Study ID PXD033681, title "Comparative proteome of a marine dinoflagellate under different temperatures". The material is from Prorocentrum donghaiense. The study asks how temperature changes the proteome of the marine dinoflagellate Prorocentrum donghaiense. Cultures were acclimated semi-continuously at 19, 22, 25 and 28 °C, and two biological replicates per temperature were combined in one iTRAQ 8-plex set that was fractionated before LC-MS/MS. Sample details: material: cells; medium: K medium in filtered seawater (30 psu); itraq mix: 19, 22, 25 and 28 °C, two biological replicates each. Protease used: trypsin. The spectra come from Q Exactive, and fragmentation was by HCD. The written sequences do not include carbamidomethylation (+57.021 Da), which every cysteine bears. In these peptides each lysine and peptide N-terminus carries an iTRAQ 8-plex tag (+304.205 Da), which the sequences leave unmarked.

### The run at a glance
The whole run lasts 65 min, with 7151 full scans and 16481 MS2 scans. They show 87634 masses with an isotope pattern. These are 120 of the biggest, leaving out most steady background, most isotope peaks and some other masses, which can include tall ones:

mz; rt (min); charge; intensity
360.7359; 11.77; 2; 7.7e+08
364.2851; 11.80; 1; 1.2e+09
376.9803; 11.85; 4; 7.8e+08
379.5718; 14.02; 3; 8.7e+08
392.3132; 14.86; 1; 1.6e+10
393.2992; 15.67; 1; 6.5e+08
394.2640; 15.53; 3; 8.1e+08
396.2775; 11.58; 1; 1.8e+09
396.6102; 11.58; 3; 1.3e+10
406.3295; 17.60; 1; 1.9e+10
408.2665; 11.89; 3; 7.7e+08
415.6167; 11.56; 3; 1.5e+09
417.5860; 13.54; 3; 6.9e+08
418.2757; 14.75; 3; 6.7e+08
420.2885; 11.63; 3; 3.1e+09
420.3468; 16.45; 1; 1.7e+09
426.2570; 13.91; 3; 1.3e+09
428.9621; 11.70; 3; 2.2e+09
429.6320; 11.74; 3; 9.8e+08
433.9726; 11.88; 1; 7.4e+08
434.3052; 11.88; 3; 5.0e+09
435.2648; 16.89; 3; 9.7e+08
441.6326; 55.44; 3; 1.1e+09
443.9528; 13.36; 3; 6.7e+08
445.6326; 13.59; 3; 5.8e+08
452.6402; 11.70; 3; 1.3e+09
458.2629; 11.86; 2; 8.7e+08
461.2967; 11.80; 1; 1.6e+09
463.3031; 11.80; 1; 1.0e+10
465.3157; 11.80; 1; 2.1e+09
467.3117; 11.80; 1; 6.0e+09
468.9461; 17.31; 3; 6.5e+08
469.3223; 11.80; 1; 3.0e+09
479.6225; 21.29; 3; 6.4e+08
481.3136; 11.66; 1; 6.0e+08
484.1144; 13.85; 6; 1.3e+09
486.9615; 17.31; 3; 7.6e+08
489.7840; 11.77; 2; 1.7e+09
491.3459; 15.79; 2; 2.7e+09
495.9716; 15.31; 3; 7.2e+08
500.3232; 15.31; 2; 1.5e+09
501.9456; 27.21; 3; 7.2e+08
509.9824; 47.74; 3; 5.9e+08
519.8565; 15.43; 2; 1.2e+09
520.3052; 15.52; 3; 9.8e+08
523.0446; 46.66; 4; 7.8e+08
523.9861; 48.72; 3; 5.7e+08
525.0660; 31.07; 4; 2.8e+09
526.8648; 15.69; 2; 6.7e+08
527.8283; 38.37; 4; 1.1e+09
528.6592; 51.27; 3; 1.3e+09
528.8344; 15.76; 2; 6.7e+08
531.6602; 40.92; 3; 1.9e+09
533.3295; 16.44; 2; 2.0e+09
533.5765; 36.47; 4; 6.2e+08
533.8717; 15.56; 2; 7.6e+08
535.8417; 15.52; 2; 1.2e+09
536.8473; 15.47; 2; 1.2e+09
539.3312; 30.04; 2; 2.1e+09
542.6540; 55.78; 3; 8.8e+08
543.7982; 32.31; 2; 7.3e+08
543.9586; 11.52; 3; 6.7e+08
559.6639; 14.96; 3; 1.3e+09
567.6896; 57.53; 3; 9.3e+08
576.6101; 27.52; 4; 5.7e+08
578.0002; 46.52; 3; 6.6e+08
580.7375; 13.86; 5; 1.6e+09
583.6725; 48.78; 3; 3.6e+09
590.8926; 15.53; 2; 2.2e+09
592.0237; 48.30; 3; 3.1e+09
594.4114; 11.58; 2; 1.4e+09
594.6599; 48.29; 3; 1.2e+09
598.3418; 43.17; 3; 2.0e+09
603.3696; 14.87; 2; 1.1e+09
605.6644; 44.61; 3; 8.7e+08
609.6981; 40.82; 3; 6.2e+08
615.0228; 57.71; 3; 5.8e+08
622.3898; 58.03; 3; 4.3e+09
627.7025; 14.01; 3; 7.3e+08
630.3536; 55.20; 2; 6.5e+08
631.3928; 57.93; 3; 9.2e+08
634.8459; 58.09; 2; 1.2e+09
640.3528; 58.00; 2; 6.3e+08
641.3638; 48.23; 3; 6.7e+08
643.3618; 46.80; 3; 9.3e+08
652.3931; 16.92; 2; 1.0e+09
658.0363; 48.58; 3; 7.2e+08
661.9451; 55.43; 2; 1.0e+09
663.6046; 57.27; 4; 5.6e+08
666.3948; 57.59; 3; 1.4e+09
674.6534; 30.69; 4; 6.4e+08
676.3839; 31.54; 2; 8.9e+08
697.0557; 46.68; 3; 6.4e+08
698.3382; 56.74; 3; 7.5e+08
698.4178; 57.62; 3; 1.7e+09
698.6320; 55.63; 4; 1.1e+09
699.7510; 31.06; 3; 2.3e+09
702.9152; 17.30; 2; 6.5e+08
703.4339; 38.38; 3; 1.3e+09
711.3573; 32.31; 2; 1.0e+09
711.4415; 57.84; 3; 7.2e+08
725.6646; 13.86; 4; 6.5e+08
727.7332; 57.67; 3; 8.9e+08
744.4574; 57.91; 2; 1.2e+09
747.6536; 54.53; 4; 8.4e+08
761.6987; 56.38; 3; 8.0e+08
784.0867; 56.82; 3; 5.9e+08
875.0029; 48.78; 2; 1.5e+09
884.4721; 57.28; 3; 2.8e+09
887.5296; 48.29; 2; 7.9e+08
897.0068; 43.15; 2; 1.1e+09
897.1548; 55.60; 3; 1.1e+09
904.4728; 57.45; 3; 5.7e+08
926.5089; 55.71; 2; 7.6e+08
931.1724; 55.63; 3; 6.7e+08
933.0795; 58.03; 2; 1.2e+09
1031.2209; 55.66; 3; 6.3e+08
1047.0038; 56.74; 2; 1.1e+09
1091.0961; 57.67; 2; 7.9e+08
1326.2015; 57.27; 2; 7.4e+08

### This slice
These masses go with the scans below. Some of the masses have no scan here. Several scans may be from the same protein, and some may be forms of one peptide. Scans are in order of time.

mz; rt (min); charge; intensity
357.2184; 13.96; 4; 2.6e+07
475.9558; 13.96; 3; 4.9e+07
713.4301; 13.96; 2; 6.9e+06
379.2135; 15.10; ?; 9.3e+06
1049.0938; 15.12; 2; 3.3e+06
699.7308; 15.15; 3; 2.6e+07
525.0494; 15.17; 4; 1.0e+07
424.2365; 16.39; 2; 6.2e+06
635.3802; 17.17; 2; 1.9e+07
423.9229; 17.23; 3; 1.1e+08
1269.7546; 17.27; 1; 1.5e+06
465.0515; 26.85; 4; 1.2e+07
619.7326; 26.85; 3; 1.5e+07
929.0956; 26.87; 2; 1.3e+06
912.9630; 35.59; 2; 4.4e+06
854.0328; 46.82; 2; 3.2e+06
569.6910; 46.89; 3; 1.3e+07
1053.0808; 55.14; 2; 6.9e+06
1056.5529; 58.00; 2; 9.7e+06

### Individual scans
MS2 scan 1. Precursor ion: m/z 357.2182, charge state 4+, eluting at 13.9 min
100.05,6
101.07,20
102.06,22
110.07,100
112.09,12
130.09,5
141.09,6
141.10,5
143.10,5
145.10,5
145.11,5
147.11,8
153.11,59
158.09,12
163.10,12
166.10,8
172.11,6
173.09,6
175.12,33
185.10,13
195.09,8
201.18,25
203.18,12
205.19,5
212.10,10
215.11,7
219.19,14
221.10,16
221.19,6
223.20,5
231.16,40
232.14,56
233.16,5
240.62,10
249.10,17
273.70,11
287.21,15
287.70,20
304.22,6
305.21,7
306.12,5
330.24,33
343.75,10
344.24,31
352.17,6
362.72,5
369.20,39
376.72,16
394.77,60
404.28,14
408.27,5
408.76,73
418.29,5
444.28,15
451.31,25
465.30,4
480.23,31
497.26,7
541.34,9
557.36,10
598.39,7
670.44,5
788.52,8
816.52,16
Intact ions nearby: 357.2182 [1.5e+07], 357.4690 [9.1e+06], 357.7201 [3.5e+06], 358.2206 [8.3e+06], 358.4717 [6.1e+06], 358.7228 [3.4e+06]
Best hit: RIIEIQHGR
Estimated confidence: near certain, 99%
Peaks accounted for:
100.05,6 <?>
101.07,20 <imm Q>
102.06,22 <imm E>
110.07,100 <imm H>
112.09,12 <imm R-17>
130.09,5 <?>
141.09,6 <?>
141.10,5 <?>
143.10,5 <?>
145.10,5 <?>
145.11,5 <?>
147.11,8 <?>
153.11,59 <?>
158.09,12 <y_1-17>
163.10,12 <?>
166.10,8 <?>
172.11,6 <?>
173.09,6 <?>
175.12,33 <y_1>
185.10,13 <y_3^2>
195.09,8 <int. HG>
201.18,25 <?>
203.18,12 <?>
205.19,5 <?>
212.10,10 <?>
215.11,7 <y_2-17>
219.19,14 <?>
221.10,16 <?>
221.19,6 <?>
223.20,5 <?>
231.16,40 <b_1^2>
232.14,56 <y_2>
233.16,5 <?>
240.62,10 <y_4-17^2>
249.10,17 <?>
273.70,11 <?>
287.21,15 <?>
287.70,20 <b_2^2>
304.22,6 <?>
305.21,7 <?>
306.12,5 <?>
330.24,33 <?>
343.75,10 <?>
344.24,31 <b_3^2>
352.17,6 <y_3-17>
362.72,5 <?>
369.20,39 <y_3>
376.72,16 <?>
394.77,60 <?>
404.28,14 <?>
408.27,5 <?>
408.76,73 <b_4^2>
418.29,5 <?>
444.28,15 <?>
451.31,25 <?>
465.30,4 <b_5^2>
480.23,31 <y_4-17>
497.26,7 <y_4>
541.34,9 <?>
557.36,10 <b_2-17>
598.39,7 <?>
670.44,5 <b_3-17>
788.52,8 <a_4>
816.52,16 <b_4>

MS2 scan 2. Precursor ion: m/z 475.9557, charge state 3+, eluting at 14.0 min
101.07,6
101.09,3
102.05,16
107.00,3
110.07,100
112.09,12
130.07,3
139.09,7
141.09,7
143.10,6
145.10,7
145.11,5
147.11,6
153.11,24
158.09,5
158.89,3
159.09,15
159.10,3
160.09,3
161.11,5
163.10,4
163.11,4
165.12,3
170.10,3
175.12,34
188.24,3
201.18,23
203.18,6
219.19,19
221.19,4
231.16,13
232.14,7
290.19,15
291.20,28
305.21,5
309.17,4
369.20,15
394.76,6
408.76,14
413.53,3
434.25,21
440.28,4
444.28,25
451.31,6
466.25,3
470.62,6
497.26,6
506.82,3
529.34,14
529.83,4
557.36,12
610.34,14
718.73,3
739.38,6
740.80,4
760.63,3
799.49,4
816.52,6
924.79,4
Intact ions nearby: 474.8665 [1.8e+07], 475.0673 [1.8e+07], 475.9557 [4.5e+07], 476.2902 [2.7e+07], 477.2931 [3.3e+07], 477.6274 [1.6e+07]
The same neutral mass as scan 1, in a different charge state and at about the same time. Recurring here: scan 1's b_1^2, b_4, b_4^2, y_1, y_2, y_3 and y_4.
Best hit: RIIEIQHGR
Estimated confidence: near certain, 99%
Peaks accounted for:
101.07,6 <imm Q>
101.09,3 <?>
102.05,16 <imm E>
107.00,3 <?>
110.07,100 <imm H>
112.09,12 <imm R-17>
130.07,3 <?>
139.09,7 <?>
141.09,7 <?>
143.10,6 <?>
145.10,7 <?>
145.11,5 <?>
147.11,6 <?>
153.11,24 <?>
158.09,5 <y_1-17>
158.89,3 <?>
159.09,15 <?>
159.10,3 <?>
160.09,3 <?>
161.11,5 <?>
163.10,4 <?>
163.11,4 <?>
165.12,3 <?>
170.10,3 <?>
175.12,34 <y_1>
188.24,3 <?>
201.18,23 <?>
203.18,6 <?>
219.19,19 <?>
221.19,4 <?>
231.16,13 <b_1^2>
232.14,7 <y_2>
290.19,15 <?>
291.20,28 <?>
305.21,5 <cleaved tag>
309.17,4 <?>
369.20,15 <y_3>
394.76,6 <?>
408.76,14 <b_4^2>
413.53,3 <?>
434.25,21 <?>
440.28,4 <?>
444.28,25 <?>
451.31,6 <?>
466.25,3 <?>
470.62,6 <?>
497.26,6 <y_4>
506.82,3 <?>
529.34,14 <b_6^2>
529.83,4 <?>
557.36,12 <b_2-17>
610.34,14 <y_5>
718.73,3 <?>
739.38,6 <y_6>
740.80,4 <?>
760.63,3 <?>
799.49,4 <b_4-17>
816.52,6 <b_4>
924.79,4 <?>

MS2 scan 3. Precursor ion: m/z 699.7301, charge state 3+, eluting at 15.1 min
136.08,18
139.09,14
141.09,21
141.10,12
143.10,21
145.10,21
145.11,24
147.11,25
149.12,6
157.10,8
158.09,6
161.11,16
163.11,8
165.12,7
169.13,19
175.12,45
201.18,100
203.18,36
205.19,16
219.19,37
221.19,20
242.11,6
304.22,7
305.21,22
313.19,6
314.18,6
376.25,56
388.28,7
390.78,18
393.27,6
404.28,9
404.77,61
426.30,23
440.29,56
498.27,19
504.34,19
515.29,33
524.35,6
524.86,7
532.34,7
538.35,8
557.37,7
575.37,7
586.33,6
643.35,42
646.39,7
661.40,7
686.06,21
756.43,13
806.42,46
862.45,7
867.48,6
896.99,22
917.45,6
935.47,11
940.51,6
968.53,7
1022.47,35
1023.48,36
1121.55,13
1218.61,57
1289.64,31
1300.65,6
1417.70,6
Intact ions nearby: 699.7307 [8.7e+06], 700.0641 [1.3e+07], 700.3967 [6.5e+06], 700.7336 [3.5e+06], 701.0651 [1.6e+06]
Best hit: AKAPVSEYGAPSGVR
Estimated confidence: very likely, 90%
Peaks accounted for:
136.08,18 <imm Y>
139.09,14 <?>
141.09,21 <?>
141.10,12 <?>
143.10,21 <?>
145.10,21 <?>
145.11,24 <?>
147.11,25 <?>
149.12,6 <?>
157.10,8 <int. GV>
158.09,6 <y_1-17>
161.11,16 <?>
163.11,8 <?>
165.12,7 <?>
169.13,19 <?>
175.12,45 <y_1>
201.18,100 <?>
203.18,36 <?>
205.19,16 <?>
219.19,37 <?>
221.19,20 <?>
242.11,6 <int. PSG>
304.22,7 <?>
305.21,22 <?>
313.19,6 <?>
314.18,6 <y_3-17>
376.25,56 <b_1>
388.28,7 <?>
390.78,18 <?>
393.27,6 <?>
404.28,9 <?>
404.77,61 <b_2^2>
426.30,23 <?>
440.29,56 <b_3^2>
498.27,19 <y_5-17>
504.34,19 <int. KA>
515.29,33 <y_5>
524.35,6 <?>
524.86,7 <?>
532.34,7 <?>
538.35,8 <b_5^2>
557.37,7 <?>
575.37,7 <?>
586.33,6 <y_6>
643.35,42 <y_7>
646.39,7 <b_7^2>
661.40,7 <?>
686.06,21 <?>
756.43,13 <b_9^2>
806.42,46 <y_8>
862.45,7 <?>
867.48,6 <?>
896.99,22 <?>
917.45,6 <y_9-18>
935.47,11 <y_9>
940.51,6 <?>
968.53,7 <?>
1022.47,35 <y_10>
1023.48,36 <y_10 13C>
1121.55,13 <y_11>
1218.61,57 <y_12>
1289.64,31 <y_13>
1300.65,6 <?>
1417.70,6 <?>

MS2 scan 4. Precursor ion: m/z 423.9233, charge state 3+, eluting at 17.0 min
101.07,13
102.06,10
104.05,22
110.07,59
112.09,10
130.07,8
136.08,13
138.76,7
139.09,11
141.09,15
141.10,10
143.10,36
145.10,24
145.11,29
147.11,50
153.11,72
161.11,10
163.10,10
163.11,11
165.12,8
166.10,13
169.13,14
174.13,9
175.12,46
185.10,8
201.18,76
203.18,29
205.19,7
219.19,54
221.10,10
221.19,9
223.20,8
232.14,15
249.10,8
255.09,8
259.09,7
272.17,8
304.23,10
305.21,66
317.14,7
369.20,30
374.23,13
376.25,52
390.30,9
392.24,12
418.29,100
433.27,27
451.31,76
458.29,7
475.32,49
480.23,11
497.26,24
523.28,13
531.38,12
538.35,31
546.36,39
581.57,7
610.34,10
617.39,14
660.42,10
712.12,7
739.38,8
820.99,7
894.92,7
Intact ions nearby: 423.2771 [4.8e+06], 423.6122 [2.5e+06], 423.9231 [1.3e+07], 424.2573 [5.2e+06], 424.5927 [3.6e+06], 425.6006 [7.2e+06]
Relative to scan 1, the neutral mass is about 156.10 Da lighter. Recurring here: scan 1's y_1, y_2, y_3, y_3^2 and y_4. Moved by the same mass: scan 1's b_4 to 660.42 (b_3 here).
Best hit: IIEIQHGR
Estimated confidence: near certain, 99%
Peaks accounted for:
101.07,13 <imm Q>
102.06,10 <imm E>
104.05,22 <?>
110.07,59 <imm H>
112.09,10 <imm R-17>
130.07,8 <?>
136.08,13 <?>
138.76,7 <?>
139.09,11 <?>
141.09,15 <?>
141.10,10 <?>
143.10,36 <?>
145.10,24 <?>
145.11,29 <?>
147.11,50 <?>
153.11,72 <?>
161.11,10 <?>
163.10,10 <?>
163.11,11 <?>
165.12,8 <?>
166.10,13 <?>
169.13,14 <?>
174.13,9 <?>
175.12,46 <y_1>
185.10,8 <y_3^2>
201.18,76 <?>
203.18,29 <?>
205.19,7 <?>
219.19,54 <?>
221.10,10 <?>
221.19,9 <?>
223.20,8 <?>
232.14,15 <y_2>
249.10,8 <?>
255.09,8 <?>
259.09,7 <?>
272.17,8 <?>
304.23,10 <?>
305.21,66 <?>
317.14,7 <?>
369.20,30 <y_3>
374.23,13 <?>
376.25,52 <?>
390.30,9 <a_1>
392.24,12 <?>
418.29,100 <b_1>
433.27,27 <?>
451.31,76 <?>
458.29,7 <?>
475.32,49 <?>
480.23,11 <y_4-17>
497.26,24 <y_4>
523.28,13 <?>
531.38,12 <b_2>
538.35,31 <?>
546.36,39 <?>
581.57,7 <?>
610.34,10 <y_5>
617.39,14 <?>
660.42,10 <b_3>
712.12,7 <?>
739.38,8 <y_6>
820.99,7 <?>
894.92,7 <?>

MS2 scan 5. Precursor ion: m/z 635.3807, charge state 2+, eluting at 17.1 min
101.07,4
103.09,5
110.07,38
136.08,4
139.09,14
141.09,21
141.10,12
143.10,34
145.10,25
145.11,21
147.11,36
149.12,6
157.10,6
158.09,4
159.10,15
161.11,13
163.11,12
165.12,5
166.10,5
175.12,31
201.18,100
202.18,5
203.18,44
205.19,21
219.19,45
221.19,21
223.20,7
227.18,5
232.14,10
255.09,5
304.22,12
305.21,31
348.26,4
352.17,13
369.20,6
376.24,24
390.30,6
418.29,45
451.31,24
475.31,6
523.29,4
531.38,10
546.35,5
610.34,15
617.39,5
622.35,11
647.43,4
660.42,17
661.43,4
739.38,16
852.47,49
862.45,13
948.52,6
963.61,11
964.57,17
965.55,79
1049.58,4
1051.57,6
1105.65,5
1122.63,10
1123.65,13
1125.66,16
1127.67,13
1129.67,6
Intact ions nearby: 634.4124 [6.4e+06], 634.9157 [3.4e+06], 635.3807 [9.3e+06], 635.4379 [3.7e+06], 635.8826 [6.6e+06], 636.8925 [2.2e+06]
The same neutral mass as scan 4, in a different charge state and at about the same time. The peaks in common include scan 4's b_1, b_2, b_3, y_1, y_2, y_3, y_5 and y_6.
Best hit: IIEIQHGR
Estimated confidence: very likely, 95%
Peaks accounted for:
101.07,4 <imm Q>
103.09,5 <?>
110.07,38 <imm H>
136.08,4 <?>
139.09,14 <?>
141.09,21 <?>
141.10,12 <?>
143.10,34 <?>
145.10,25 <?>
145.11,21 <?>
147.11,36 <?>
149.12,6 <?>
157.10,6 <?>
158.09,4 <y_1-17>
159.10,15 <?>
161.11,13 <?>
163.11,12 <?>
165.12,5 <?>
166.10,5 <?>
175.12,31 <y_1>
201.18,100 <?>
202.18,5 <?>
203.18,44 <?>
205.19,21 <?>
219.19,45 <?>
221.19,21 <?>
223.20,7 <?>
227.18,5 <?>
232.14,10 <y_2>
255.09,5 <?>
304.22,12 <?>
305.21,31 <cleaved tag>
348.26,4 <?>
352.17,13 <y_3-17>
369.20,6 <y_3>
376.24,24 <?>
390.30,6 <a_1>
418.29,45 <b_1>
451.31,24 <?>
475.31,6 <?>
523.29,4 <?>
531.38,10 <b_2>
546.35,5 <?>
610.34,15 <y_5>
617.39,5 <?>
622.35,11 <?>
647.43,4 <?>
660.42,17 <b_3>
661.43,4 <?>
739.38,16 <y_6>
852.47,49 <y_7>
862.45,13 <?>
948.52,6 <?>
963.61,11 <?>
964.57,17 <?>
965.55,79 <?>
1049.58,4 <?>
1051.57,6 <?>
1105.65,5 <?>
1122.63,10 <?>
1123.65,13 <?>
1125.66,16 <?>
1127.67,13 <?>
1129.67,6 <?>

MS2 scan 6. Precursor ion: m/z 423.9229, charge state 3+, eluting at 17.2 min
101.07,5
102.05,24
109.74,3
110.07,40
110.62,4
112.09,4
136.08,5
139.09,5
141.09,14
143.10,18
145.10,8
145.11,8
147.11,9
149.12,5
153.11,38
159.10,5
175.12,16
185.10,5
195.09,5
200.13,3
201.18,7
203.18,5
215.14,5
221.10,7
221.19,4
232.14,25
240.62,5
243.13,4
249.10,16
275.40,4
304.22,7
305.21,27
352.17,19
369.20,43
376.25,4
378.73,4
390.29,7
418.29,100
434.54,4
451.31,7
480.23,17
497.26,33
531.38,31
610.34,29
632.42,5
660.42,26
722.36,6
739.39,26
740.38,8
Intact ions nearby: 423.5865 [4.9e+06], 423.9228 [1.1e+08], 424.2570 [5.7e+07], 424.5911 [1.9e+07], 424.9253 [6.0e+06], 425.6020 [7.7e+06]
Same neutral mass as scan 5, in a different charge state and at about the same time. Recurring here: that scan's b_1, b_2, b_3, y_1, y_2, y_3, y_5 and y_6.
Best hit: IIEIQHGR
Estimated confidence: near certain, 99%
Peaks accounted for:
101.07,5 <imm Q>
102.05,24 <imm E>
109.74,3 <?>
110.07,40 <imm H>
110.62,4 <?>
112.09,4 <imm R-17>
136.08,5 <?>
139.09,5 <?>
141.09,14 <?>
143.10,18 <?>
145.10,8 <?>
145.11,8 <?>
147.11,9 <?>
149.12,5 <?>
153.11,38 <?>
159.10,5 <?>
175.12,16 <y_1>
185.10,5 <y_3^2>
195.09,5 <int. HG>
200.13,3 <?>
201.18,7 <?>
203.18,5 <?>
215.14,5 <int. IE-28>
221.10,7 <?>
221.19,4 <?>
232.14,25 <y_2>
240.62,5 <y_4-17^2>
243.13,4 <int. IE>
249.10,16 <?>
275.40,4 <?>
304.22,7 <?>
305.21,27 <?>
352.17,19 <y_3-17>
369.20,43 <y_3>
376.25,4 <?>
378.73,4 <?>
390.29,7 <?>
418.29,100 <b_1>
434.54,4 <?>
451.31,7 <?>
480.23,17 <y_4-17>
497.26,33 <y_4>
531.38,31 <b_2>
610.34,29 <y_5>
632.42,5 <a_3>
660.42,26 <b_3>
722.36,6 <y_6-17>
739.39,26 <y_6>
740.38,8 <?>

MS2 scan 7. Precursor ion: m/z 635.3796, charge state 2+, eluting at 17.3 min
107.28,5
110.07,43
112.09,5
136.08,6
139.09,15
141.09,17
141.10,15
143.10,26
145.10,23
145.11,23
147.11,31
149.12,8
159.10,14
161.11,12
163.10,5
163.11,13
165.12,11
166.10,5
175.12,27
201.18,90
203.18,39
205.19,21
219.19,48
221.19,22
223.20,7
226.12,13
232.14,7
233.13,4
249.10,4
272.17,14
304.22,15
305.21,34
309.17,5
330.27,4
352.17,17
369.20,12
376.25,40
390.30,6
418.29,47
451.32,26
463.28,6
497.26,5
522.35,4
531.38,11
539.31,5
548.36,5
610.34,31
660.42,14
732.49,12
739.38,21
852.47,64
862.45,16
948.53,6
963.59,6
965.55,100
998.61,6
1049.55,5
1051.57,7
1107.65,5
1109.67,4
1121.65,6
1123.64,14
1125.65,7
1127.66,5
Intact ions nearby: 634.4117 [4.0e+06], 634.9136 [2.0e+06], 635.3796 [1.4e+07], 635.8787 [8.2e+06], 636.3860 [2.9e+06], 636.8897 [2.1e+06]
Same precursor as scan 5 and at about the same time. Shared peaks include scan 5's b_2, b_3, y_1, y_2, y_3, y_5, y_6 and y_7.
Best hit: IIEIQHGR
Estimated confidence: near certain, 99%
Peaks accounted for:
107.28,5 <?>
110.07,43 <imm H>
112.09,5 <imm R-17>
136.08,6 <?>
139.09,15 <?>
141.09,17 <?>
141.10,15 <?>
143.10,26 <?>
145.10,23 <?>
145.11,23 <?>
147.11,31 <?>
149.12,8 <?>
159.10,14 <?>
161.11,12 <?>
163.10,5 <?>
163.11,13 <?>
165.12,11 <?>
166.10,5 <?>
175.12,27 <y_1>
201.18,90 <?>
203.18,39 <?>
205.19,21 <?>
219.19,48 <?>
221.19,22 <?>
223.20,7 <?>
226.12,13 <?>
232.14,7 <y_2>
233.13,4 <?>
249.10,4 <?>
272.17,14 <?>
304.22,15 <?>
305.21,34 <?>
309.17,5 <?>
330.27,4 <?>
352.17,17 <y_3-17>
369.20,12 <y_3>
376.25,40 <?>
390.30,6 <a_1>
418.29,47 <b_1>
451.32,26 <?>
463.28,6 <?>
497.26,5 <y_4>
522.35,4 <?>
531.38,11 <b_2>
539.31,5 <?>
548.36,5 <?>
610.34,31 <y_5>
660.42,14 <b_3>
732.49,12 <?>
739.38,21 <y_6>
852.47,64 <y_7>
862.45,16 <?>
948.53,6 <?>
963.59,6 <?>
965.55,100 <?>
998.61,6 <?>
1049.55,5 <?>
1051.57,7 <?>
1107.65,5 <?>
1109.67,4 <?>
1121.65,6 <?>
1123.64,14 <?>
1125.65,7 <?>
1127.66,5 <?>

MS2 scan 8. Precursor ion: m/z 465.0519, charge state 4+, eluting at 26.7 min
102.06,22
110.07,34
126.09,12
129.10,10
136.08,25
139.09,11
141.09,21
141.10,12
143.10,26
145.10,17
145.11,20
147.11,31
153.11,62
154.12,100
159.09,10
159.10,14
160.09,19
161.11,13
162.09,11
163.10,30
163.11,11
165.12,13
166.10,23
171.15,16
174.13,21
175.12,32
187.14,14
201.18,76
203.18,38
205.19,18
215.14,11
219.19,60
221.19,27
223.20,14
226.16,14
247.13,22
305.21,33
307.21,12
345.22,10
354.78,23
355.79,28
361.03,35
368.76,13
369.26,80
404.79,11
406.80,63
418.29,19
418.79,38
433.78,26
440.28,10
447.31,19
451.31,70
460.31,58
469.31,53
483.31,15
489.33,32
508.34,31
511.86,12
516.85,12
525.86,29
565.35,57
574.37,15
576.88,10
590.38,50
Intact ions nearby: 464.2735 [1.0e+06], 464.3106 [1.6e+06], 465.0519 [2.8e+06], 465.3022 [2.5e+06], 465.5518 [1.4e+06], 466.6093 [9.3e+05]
Best hit: KVTLELGGK
Estimated confidence: near certain, 99%
Peaks accounted for:
102.06,22 <imm E>
110.07,34 <?>
126.09,12 <?>
129.10,10 <?>
136.08,25 <?>
139.09,11 <?>
141.09,21 <?>
141.10,12 <?>
143.10,26 <?>
145.10,17 <?>
145.11,20 <?>
147.11,31 <?>
153.11,62 <?>
154.12,100 <?>
159.09,10 <?>
159.10,14 <?>
160.09,19 <?>
161.11,13 <?>
162.09,11 <?>
163.10,30 <?>
163.11,11 <?>
165.12,13 <?>
166.10,23 <?>
171.15,16 <?>
174.13,21 <?>
175.12,32 <?>
187.14,14 <?>
201.18,76 <?>
203.18,38 <?>
205.19,18 <?>
215.14,11 <?>
219.19,60 <?>
221.19,27 <?>
223.20,14 <?>
226.16,14 <y_1^2>
247.13,22 <?>
305.21,33 <cleaved tag>
307.21,12 <?>
345.22,10 <?>
354.78,23 <?>
355.79,28 <?>
361.03,35 <?>
368.76,13 <?>
369.26,80 <b_1^2>
404.79,11 <?>
406.80,63 <?>
418.29,19 <?>
418.79,38 <b_2^2>
433.78,26 <?>
440.28,10 <?>
447.31,19 <?>
451.31,70 <y_1>
460.31,58 <b_3-18^2>
469.31,53 <b_3^2>
483.31,15 <?>
489.33,32 <?>
508.34,31 <y_2>
511.86,12 <?>
516.85,12 <b_4-18^2>
525.86,29 <b_4^2>
565.35,57 <y_3>
574.37,15 <?>
576.88,10 <?>
590.38,50 <b_5^2>

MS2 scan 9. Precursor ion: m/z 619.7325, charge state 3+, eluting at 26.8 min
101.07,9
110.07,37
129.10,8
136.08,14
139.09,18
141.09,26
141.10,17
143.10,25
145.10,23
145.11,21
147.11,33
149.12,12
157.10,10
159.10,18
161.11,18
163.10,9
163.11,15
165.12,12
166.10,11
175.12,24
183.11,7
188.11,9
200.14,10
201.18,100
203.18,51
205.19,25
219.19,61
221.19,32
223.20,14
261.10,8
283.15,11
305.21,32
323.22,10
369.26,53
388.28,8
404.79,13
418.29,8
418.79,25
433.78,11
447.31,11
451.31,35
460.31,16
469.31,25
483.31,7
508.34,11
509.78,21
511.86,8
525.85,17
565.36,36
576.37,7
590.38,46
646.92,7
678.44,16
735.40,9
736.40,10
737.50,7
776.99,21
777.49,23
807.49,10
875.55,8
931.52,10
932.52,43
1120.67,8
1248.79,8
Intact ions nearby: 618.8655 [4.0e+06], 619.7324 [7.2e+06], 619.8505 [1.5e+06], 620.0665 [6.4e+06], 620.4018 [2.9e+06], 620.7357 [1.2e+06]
Same neutral mass as scan 8, at another charge and at about the same time. Shared peaks include that scan's b_1^2, b_2^2, b_3^2, b_4^2, b_5^2, y_1, y_2 and y_3.
Best hit: KVTLELGGK
Estimated confidence: near certain, 99%
Peaks accounted for:
101.07,9 <?>
110.07,37 <?>
129.10,8 <?>
136.08,14 <?>
139.09,18 <?>
141.09,26 <?>
141.10,17 <?>
143.10,25 <?>
145.10,23 <?>
145.11,21 <?>
147.11,33 <?>
149.12,12 <?>
157.10,10 <?>
159.10,18 <?>
161.11,18 <?>
163.10,9 <?>
163.11,15 <?>
165.12,12 <?>
166.10,11 <?>
175.12,24 <?>
183.11,7 <?>
188.11,9 <?>
200.14,10 <?>
201.18,100 <?>
203.18,51 <?>
205.19,25 <?>
219.19,61 <?>
221.19,32 <?>
223.20,14 <?>
261.10,8 <?>
283.15,11 <?>
305.21,32 <cleaved tag>
323.22,10 <?>
369.26,53 <b_1^2>
388.28,8 <?>
404.79,13 <?>
418.29,8 <?>
418.79,25 <b_2^2>
433.78,11 <?>
447.31,11 <?>
451.31,35 <y_1>
460.31,16 <b_3-18^2>
469.31,25 <b_3^2>
483.31,7 <?>
508.34,11 <y_2>
509.78,21 <?>
511.86,8 <?>
525.85,17 <b_4^2>
565.36,36 <y_3>
576.37,7 <?>
590.38,46 <b_5^2>
646.92,7 <b_6^2>
678.44,16 <y_4>
735.40,9 <?>
736.40,10 <?>
737.50,7 <b_1>
776.99,21 <?>
777.49,23 <?>
807.49,10 <y_5>
875.55,8 <?>
931.52,10 <?>
932.52,43 <?>
1120.67,8 <y_8>
1248.79,8 <?>

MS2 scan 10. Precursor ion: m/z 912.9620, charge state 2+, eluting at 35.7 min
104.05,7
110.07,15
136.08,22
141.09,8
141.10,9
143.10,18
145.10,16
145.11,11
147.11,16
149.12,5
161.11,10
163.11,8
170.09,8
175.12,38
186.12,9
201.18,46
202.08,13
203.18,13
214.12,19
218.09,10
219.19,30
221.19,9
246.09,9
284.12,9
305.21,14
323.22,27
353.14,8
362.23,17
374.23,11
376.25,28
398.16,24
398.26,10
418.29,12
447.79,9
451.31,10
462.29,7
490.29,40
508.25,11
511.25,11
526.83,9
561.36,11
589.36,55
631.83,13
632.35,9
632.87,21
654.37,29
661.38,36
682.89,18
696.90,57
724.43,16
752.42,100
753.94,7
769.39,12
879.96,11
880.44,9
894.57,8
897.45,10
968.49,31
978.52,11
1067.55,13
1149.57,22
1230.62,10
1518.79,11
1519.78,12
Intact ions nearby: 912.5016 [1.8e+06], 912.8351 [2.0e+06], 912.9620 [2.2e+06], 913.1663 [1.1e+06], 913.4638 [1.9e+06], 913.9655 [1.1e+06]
Best hit: no confident match

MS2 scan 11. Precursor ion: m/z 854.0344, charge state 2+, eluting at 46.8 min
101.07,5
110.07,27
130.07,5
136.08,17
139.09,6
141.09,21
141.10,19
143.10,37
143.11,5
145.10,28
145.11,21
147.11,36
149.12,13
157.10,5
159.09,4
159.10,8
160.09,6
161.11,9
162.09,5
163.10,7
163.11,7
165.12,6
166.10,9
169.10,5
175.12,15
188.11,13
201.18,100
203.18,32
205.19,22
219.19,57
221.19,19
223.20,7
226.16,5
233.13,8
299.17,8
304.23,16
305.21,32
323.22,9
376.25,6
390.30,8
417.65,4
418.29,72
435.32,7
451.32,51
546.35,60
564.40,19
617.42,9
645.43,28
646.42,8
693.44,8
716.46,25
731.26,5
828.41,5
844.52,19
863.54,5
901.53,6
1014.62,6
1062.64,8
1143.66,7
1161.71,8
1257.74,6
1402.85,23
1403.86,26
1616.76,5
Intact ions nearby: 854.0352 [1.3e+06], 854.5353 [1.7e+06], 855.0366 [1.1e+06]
Best hit: LQVAQGLELK
Estimated confidence: near certain, 99%
Peaks accounted for:
101.07,5 <imm Q>
110.07,27 <?>
130.07,5 <?>
136.08,17 <?>
139.09,6 <?>
141.09,21 <?>
141.10,19 <?>
143.10,37 <?>
143.11,5 <?>
145.10,28 <?>
145.11,21 <?>
147.11,36 <?>
149.12,13 <?>
157.10,5 <?>
159.09,4 <?>
159.10,8 <?>
160.09,6 <?>
161.11,9 <?>
162.09,5 <?>
163.10,7 <?>
163.11,7 <?>
165.12,6 <?>
166.10,9 <?>
169.10,5 <?>
175.12,15 <?>
188.11,13 <?>
201.18,100 <?>
203.18,32 <?>
205.19,22 <?>
219.19,57 <?>
221.19,19 <?>
223.20,7 <?>
226.16,5 <?>
233.13,8 <?>
299.17,8 <int. QVA>
304.23,16 <?>
305.21,32 <cleaved tag>
323.22,9 <?>
376.25,6 <?>
390.30,8 <a_1>
417.65,4 <?>
418.29,72 <b_1>
435.32,7 <?>
451.32,51 <y_1>
546.35,60 <b_2>
564.40,19 <y_2>
617.42,9 <a_3>
645.43,28 <b_3>
646.42,8 <?>
693.44,8 <y_3>
716.46,25 <b_4>
731.26,5 <?>
828.41,5 <?>
844.52,19 <b_5>
863.54,5 <y_5>
901.53,6 <?>
1014.62,6 <b_7>
1062.64,8 <y_7>
1143.66,7 <b_8>
1161.71,8 <y_8>
1257.74,6 <?>
1402.85,23 <?>
1403.86,26 <?>
1616.76,5 <?>

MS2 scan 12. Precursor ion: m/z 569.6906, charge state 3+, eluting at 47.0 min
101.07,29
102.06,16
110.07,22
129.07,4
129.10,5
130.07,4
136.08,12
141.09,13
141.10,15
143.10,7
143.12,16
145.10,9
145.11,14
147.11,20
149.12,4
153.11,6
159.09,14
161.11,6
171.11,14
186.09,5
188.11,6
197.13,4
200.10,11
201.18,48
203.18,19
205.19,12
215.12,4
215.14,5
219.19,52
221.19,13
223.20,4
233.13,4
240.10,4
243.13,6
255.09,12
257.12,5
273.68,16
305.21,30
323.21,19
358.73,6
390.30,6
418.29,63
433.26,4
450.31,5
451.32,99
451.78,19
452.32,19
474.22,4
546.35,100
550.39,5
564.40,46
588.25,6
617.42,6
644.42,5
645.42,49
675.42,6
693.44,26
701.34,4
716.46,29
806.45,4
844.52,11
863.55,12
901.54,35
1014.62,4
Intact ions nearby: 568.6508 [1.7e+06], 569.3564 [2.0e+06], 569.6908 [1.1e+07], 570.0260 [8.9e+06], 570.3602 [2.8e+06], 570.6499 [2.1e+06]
The same neutral mass as scan 11, at another charge and at about the same time. Recurring here: that scan's b_3, b_4, b_5, b_7, y_1, y_2, y_3 and y_5.
Best hit: LQVAQGLELK
Estimated confidence: near certain, 99%
Peaks accounted for:
101.07,29 <imm Q>
102.06,16 <imm E>
110.07,22 <?>
129.07,4 <?>
129.10,5 <?>
130.07,4 <?>
136.08,12 <?>
141.09,13 <?>
141.10,15 <?>
143.10,7 <?>
143.12,16 <int. VA-28>
145.10,9 <?>
145.11,14 <?>
147.11,20 <?>
149.12,4 <?>
153.11,6 <?>
159.09,14 <?>
161.11,6 <?>
171.11,14 <int. VA>
186.09,5 <int. QG>
188.11,6 <?>
197.13,4 <?>
200.10,11 <int. AQ>
201.18,48 <?>
203.18,19 <?>
205.19,12 <?>
215.12,4 <?>
215.14,5 <int. LE-28>
219.19,52 <?>
221.19,13 <?>
223.20,4 <?>
233.13,4 <?>
240.10,4 <?>
243.13,6 <int. LE>
255.09,12 <?>
257.12,5 <int. AQG>
273.68,16 <?>
305.21,30 <cleaved tag>
323.21,19 <?>
358.73,6 <?>
390.30,6 <a_1>
418.29,63 <b_1>
433.26,4 <?>
450.31,5 <?>
451.32,99 <y_1>
451.78,19 <?>
452.32,19 <?>
474.22,4 <?>
546.35,100 <b_2>
550.39,5 <?>
564.40,46 <y_2>
588.25,6 <?>
617.42,6 <a_3>
644.42,5 <?>
645.42,49 <b_3>
675.42,6 <?>
693.44,26 <y_3>
701.34,4 <?>
716.46,29 <b_4>
806.45,4 <?>
844.52,11 <b_5>
863.55,12 <y_5>
901.54,35 <b_6>
1014.62,4 <b_7>

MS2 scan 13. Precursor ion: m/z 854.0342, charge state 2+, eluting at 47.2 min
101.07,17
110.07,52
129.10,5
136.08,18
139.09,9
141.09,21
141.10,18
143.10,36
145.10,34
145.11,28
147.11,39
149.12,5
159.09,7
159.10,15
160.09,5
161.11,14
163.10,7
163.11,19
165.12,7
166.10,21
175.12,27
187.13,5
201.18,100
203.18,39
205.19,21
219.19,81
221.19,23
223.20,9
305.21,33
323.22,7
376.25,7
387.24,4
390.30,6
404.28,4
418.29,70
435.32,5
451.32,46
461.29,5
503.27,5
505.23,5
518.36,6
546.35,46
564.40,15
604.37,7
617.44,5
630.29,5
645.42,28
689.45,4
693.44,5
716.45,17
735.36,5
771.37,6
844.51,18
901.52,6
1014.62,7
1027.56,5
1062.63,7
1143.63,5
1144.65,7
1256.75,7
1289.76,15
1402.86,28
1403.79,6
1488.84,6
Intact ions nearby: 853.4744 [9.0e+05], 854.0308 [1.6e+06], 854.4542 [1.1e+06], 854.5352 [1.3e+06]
Same precursor as scan 11 and at about the same time. The peaks in common include that scan's b_3, b_4, b_5, b_7, y_1, y_2, y_3 and y_7.
Best hit: LQVAQGLELK
Estimated confidence: near certain, 99%
Peaks accounted for:
101.07,17 <imm Q>
110.07,52 <?>
129.10,5 <?>
136.08,18 <?>
139.09,9 <?>
141.09,21 <?>
141.10,18 <?>
143.10,36 <?>
145.10,34 <?>
145.11,28 <?>
147.11,39 <?>
149.12,5 <?>
159.09,7 <?>
159.10,15 <?>
160.09,5 <?>
161.11,14 <?>
163.10,7 <?>
163.11,19 <?>
165.12,7 <?>
166.10,21 <?>
175.12,27 <?>
187.13,5 <?>
201.18,100 <?>
203.18,39 <?>
205.19,21 <?>
219.19,81 <?>
221.19,23 <?>
223.20,9 <?>
305.21,33 <cleaved tag>
323.22,7 <?>
376.25,7 <?>
387.24,4 <?>
390.30,6 <a_1>
404.28,4 <?>
418.29,70 <b_1>
435.32,5 <?>
451.32,46 <y_1>
461.29,5 <?>
503.27,5 <?>
505.23,5 <?>
518.36,6 <a_2>
546.35,46 <b_2>
564.40,15 <y_2>
604.37,7 <?>
617.44,5 <?>
630.29,5 <?>
645.42,28 <b_3>
689.45,4 <?>
693.44,5 <y_3>
716.45,17 <b_4>
735.36,5 <?>
771.37,6 <?>
844.51,18 <b_5>
901.52,6 <b_6>
1014.62,7 <b_7>
1027.56,5 <?>
1062.63,7 <y_7>
1143.63,5 <?>
1144.65,7 <?>
1256.75,7 <b_9>
1289.76,15 <y_9>
1402.86,28 <?>
1403.79,6 <?>
1488.84,6 <?>

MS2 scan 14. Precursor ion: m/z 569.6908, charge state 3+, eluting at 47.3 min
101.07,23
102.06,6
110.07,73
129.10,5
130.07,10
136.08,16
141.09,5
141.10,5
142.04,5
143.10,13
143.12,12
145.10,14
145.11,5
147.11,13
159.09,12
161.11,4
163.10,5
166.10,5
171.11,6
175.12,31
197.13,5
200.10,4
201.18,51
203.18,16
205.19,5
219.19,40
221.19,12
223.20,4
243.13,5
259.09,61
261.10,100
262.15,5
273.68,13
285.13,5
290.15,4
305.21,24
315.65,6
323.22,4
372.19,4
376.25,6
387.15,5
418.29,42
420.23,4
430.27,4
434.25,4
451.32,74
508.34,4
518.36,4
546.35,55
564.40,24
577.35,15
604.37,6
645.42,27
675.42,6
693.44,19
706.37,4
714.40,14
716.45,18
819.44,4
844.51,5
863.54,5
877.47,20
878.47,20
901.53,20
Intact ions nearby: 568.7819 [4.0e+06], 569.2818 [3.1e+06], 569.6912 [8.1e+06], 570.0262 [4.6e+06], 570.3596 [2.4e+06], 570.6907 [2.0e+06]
The same precursor as scan 12 and at about the same time. The peaks in common include that scan's b_3, b_4, b_5, b_6, y_1, y_2, y_3 and y_5.
Best hit: LQVAQGLELK
Estimated confidence: near certain, 99%
Peaks accounted for:
101.07,23 <imm Q>
102.06,6 <imm E>
110.07,73 <?>
129.10,5 <?>
130.07,10 <?>
136.08,16 <?>
141.09,5 <?>
141.10,5 <?>
142.04,5 <?>
143.10,13 <?>
143.12,12 <?>
145.10,14 <?>
145.11,5 <?>
147.11,13 <?>
159.09,12 <?>
161.11,4 <?>
163.10,5 <?>
166.10,5 <?>
171.11,6 <?>
175.12,31 <?>
197.13,5 <?>
200.10,4 <?>
201.18,51 <?>
203.18,16 <?>
205.19,5 <?>
219.19,40 <?>
221.19,12 <?>
223.20,4 <?>
243.13,5 <?>
259.09,61 <?>
261.10,100 <?>
262.15,5 <?>
273.68,13 <?>
285.13,5 <?>
290.15,4 <?>
305.21,24 <cleaved tag>
315.65,6 <?>
323.22,4 <?>
372.19,4 <?>
376.25,6 <?>
387.15,5 <?>
418.29,42 <b_1>
420.23,4 <?>
430.27,4 <?>
434.25,4 <?>
451.32,74 <y_1>
508.34,4 <?>
518.36,4 <a_2>
546.35,55 <b_2>
564.40,24 <y_2>
577.35,15 <?>
604.37,6 <?>
645.42,27 <b_3>
675.42,6 <y_3-18>
693.44,19 <y_3>
706.37,4 <?>
714.40,14 <?>
716.45,18 <b_4>
819.44,4 <?>
844.51,5 <b_5>
863.54,5 <y_5>
877.47,20 <?>
878.47,20 <?>
901.53,20 <b_6>

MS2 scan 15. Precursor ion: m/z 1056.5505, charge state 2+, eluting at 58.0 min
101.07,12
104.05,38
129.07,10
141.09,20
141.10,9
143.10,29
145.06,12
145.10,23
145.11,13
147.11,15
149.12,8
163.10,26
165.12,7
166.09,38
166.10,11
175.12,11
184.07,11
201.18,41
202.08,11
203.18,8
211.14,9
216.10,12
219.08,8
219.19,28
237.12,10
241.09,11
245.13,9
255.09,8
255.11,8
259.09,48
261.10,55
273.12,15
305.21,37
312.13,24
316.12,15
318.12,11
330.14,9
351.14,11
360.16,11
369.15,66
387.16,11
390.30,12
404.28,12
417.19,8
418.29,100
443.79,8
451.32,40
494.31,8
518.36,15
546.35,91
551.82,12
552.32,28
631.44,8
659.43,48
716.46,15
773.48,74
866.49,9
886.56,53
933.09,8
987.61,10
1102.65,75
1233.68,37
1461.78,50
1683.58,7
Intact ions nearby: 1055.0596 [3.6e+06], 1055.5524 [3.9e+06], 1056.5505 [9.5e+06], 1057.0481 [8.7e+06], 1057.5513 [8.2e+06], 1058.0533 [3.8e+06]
Best hit: LQLGGITDMLDVGGGSGAF
Estimated confidence: near certain, 99%
Peaks accounted for:
101.07,12 <imm Q>
104.05,38 <imm M>
129.07,10 <int. GA>
141.09,20 <?>
141.10,9 <?>
143.10,29 <?>
145.06,12 <int. GS>
145.10,23 <?>
145.11,13 <?>
147.11,15 <?>
149.12,8 <?>
163.10,26 <?>
165.12,7 <?>
166.09,38 <y_1>
166.10,11 <?>
175.12,11 <?>
184.07,11 <int. GGS-18>
201.18,41 <?>
202.08,11 <int. GGS>
203.18,8 <?>
211.14,9 <?>
216.10,12 <int. SGA>
219.08,8 <?>
219.19,28 <?>
237.12,10 <y_2>
241.09,11 <?>
245.13,9 <?>
255.09,8 <?>
255.11,8 <?>
259.09,48 <?>
261.10,55 <?>
273.12,15 <int. GSGA>
305.21,37 <cleaved tag>
312.13,24 <?>
316.12,15 <?>
318.12,11 <?>
330.14,9 <?>
351.14,11 <?>
360.16,11 <?>
369.15,66 <?>
387.16,11 <?>
390.30,12 <a_1>
404.28,12 <?>
417.19,8 <?>
418.29,100 <b_1>
443.79,8 <?>
451.32,40 <?>
494.31,8 <?>
518.36,15 <a_2>
546.35,91 <b_2>
551.82,12 <?>
552.32,28 <?>
631.44,8 <a_3>
659.43,48 <b_3>
716.46,15 <b_4>
773.48,74 <b_5>
866.49,9 <?>
886.56,53 <b_6>
933.09,8 <?>
987.61,10 <b_7>
1102.65,75 <b_8>
1233.68,37 <b_9>
1461.78,50 <b_11>
1683.58,7 <?>

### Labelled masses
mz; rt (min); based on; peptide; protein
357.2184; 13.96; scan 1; RIIEIQHGR; DUF2470 domain-containing protein (A0ABN9T6S9)
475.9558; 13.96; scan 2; RIIEIQHGR; DUF2470 domain-containing protein (A0ABN9T6S9)
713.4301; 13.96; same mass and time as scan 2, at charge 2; RIIEIQHGR; DUF2470 domain-containing protein (A0ABN9T6S9)
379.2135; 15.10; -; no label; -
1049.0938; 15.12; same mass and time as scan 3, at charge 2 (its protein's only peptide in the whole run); AKAPVSEYGAPSGVR; ATP synthase subunit a, chloroplastic (A0ABN9XX93) (rests on one peptide)
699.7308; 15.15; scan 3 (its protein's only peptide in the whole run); AKAPVSEYGAPSGVR; ATP synthase subunit a, chloroplastic (A0ABN9XX93) (rests on one peptide)
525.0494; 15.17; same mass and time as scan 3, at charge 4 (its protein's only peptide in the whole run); AKAPVSEYGAPSGVR; ATP synthase subunit a, chloroplastic (A0ABN9XX93) (rests on one peptide)
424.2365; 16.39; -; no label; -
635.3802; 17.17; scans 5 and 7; IIEIQHGR; DUF2470 domain-containing protein (A0ABN9T6S9)
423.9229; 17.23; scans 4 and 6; IIEIQHGR; DUF2470 domain-containing protein (A0ABN9T6S9)
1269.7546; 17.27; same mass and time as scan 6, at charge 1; IIEIQHGR; DUF2470 domain-containing protein (A0ABN9T6S9)
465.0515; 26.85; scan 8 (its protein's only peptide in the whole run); KVTLELGGK; Aldehyde dehydrogenase domain-containing protein (A0ABN9TA59) (rests on one peptide)
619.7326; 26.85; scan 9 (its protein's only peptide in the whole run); KVTLELGGK; Aldehyde dehydrogenase domain-containing protein (A0ABN9TA59) (rests on one peptide)
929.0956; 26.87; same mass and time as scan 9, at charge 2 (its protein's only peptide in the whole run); KVTLELGGK; Aldehyde dehydrogenase domain-containing protein (A0ABN9TA59) (rests on one peptide)
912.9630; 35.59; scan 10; no label; -
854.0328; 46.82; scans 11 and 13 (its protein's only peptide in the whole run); LQVAQGLELK; Uncharacterized protein (A0ABN9W7Z2) (rests on one peptide)
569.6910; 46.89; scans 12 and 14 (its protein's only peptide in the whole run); LQVAQGLELK; Uncharacterized protein (A0ABN9W7Z2) (rests on one peptide)
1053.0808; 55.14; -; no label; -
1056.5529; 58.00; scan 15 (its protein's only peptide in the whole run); LQLGGITDMLDVGGGSGAF; O-methyltransferase domain-containing protein (A0ABN9QRK6) (rests on one peptide)

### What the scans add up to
- Scans 1, 2, 4, 5, 6 and 7: 2 peptides of DUF2470 domain-containing protein (PCOR1329_LOCUS35794, A0ABN9T6S9, Prorocentrum cordatum). These scans cover residues 282-290 of its 616 residues.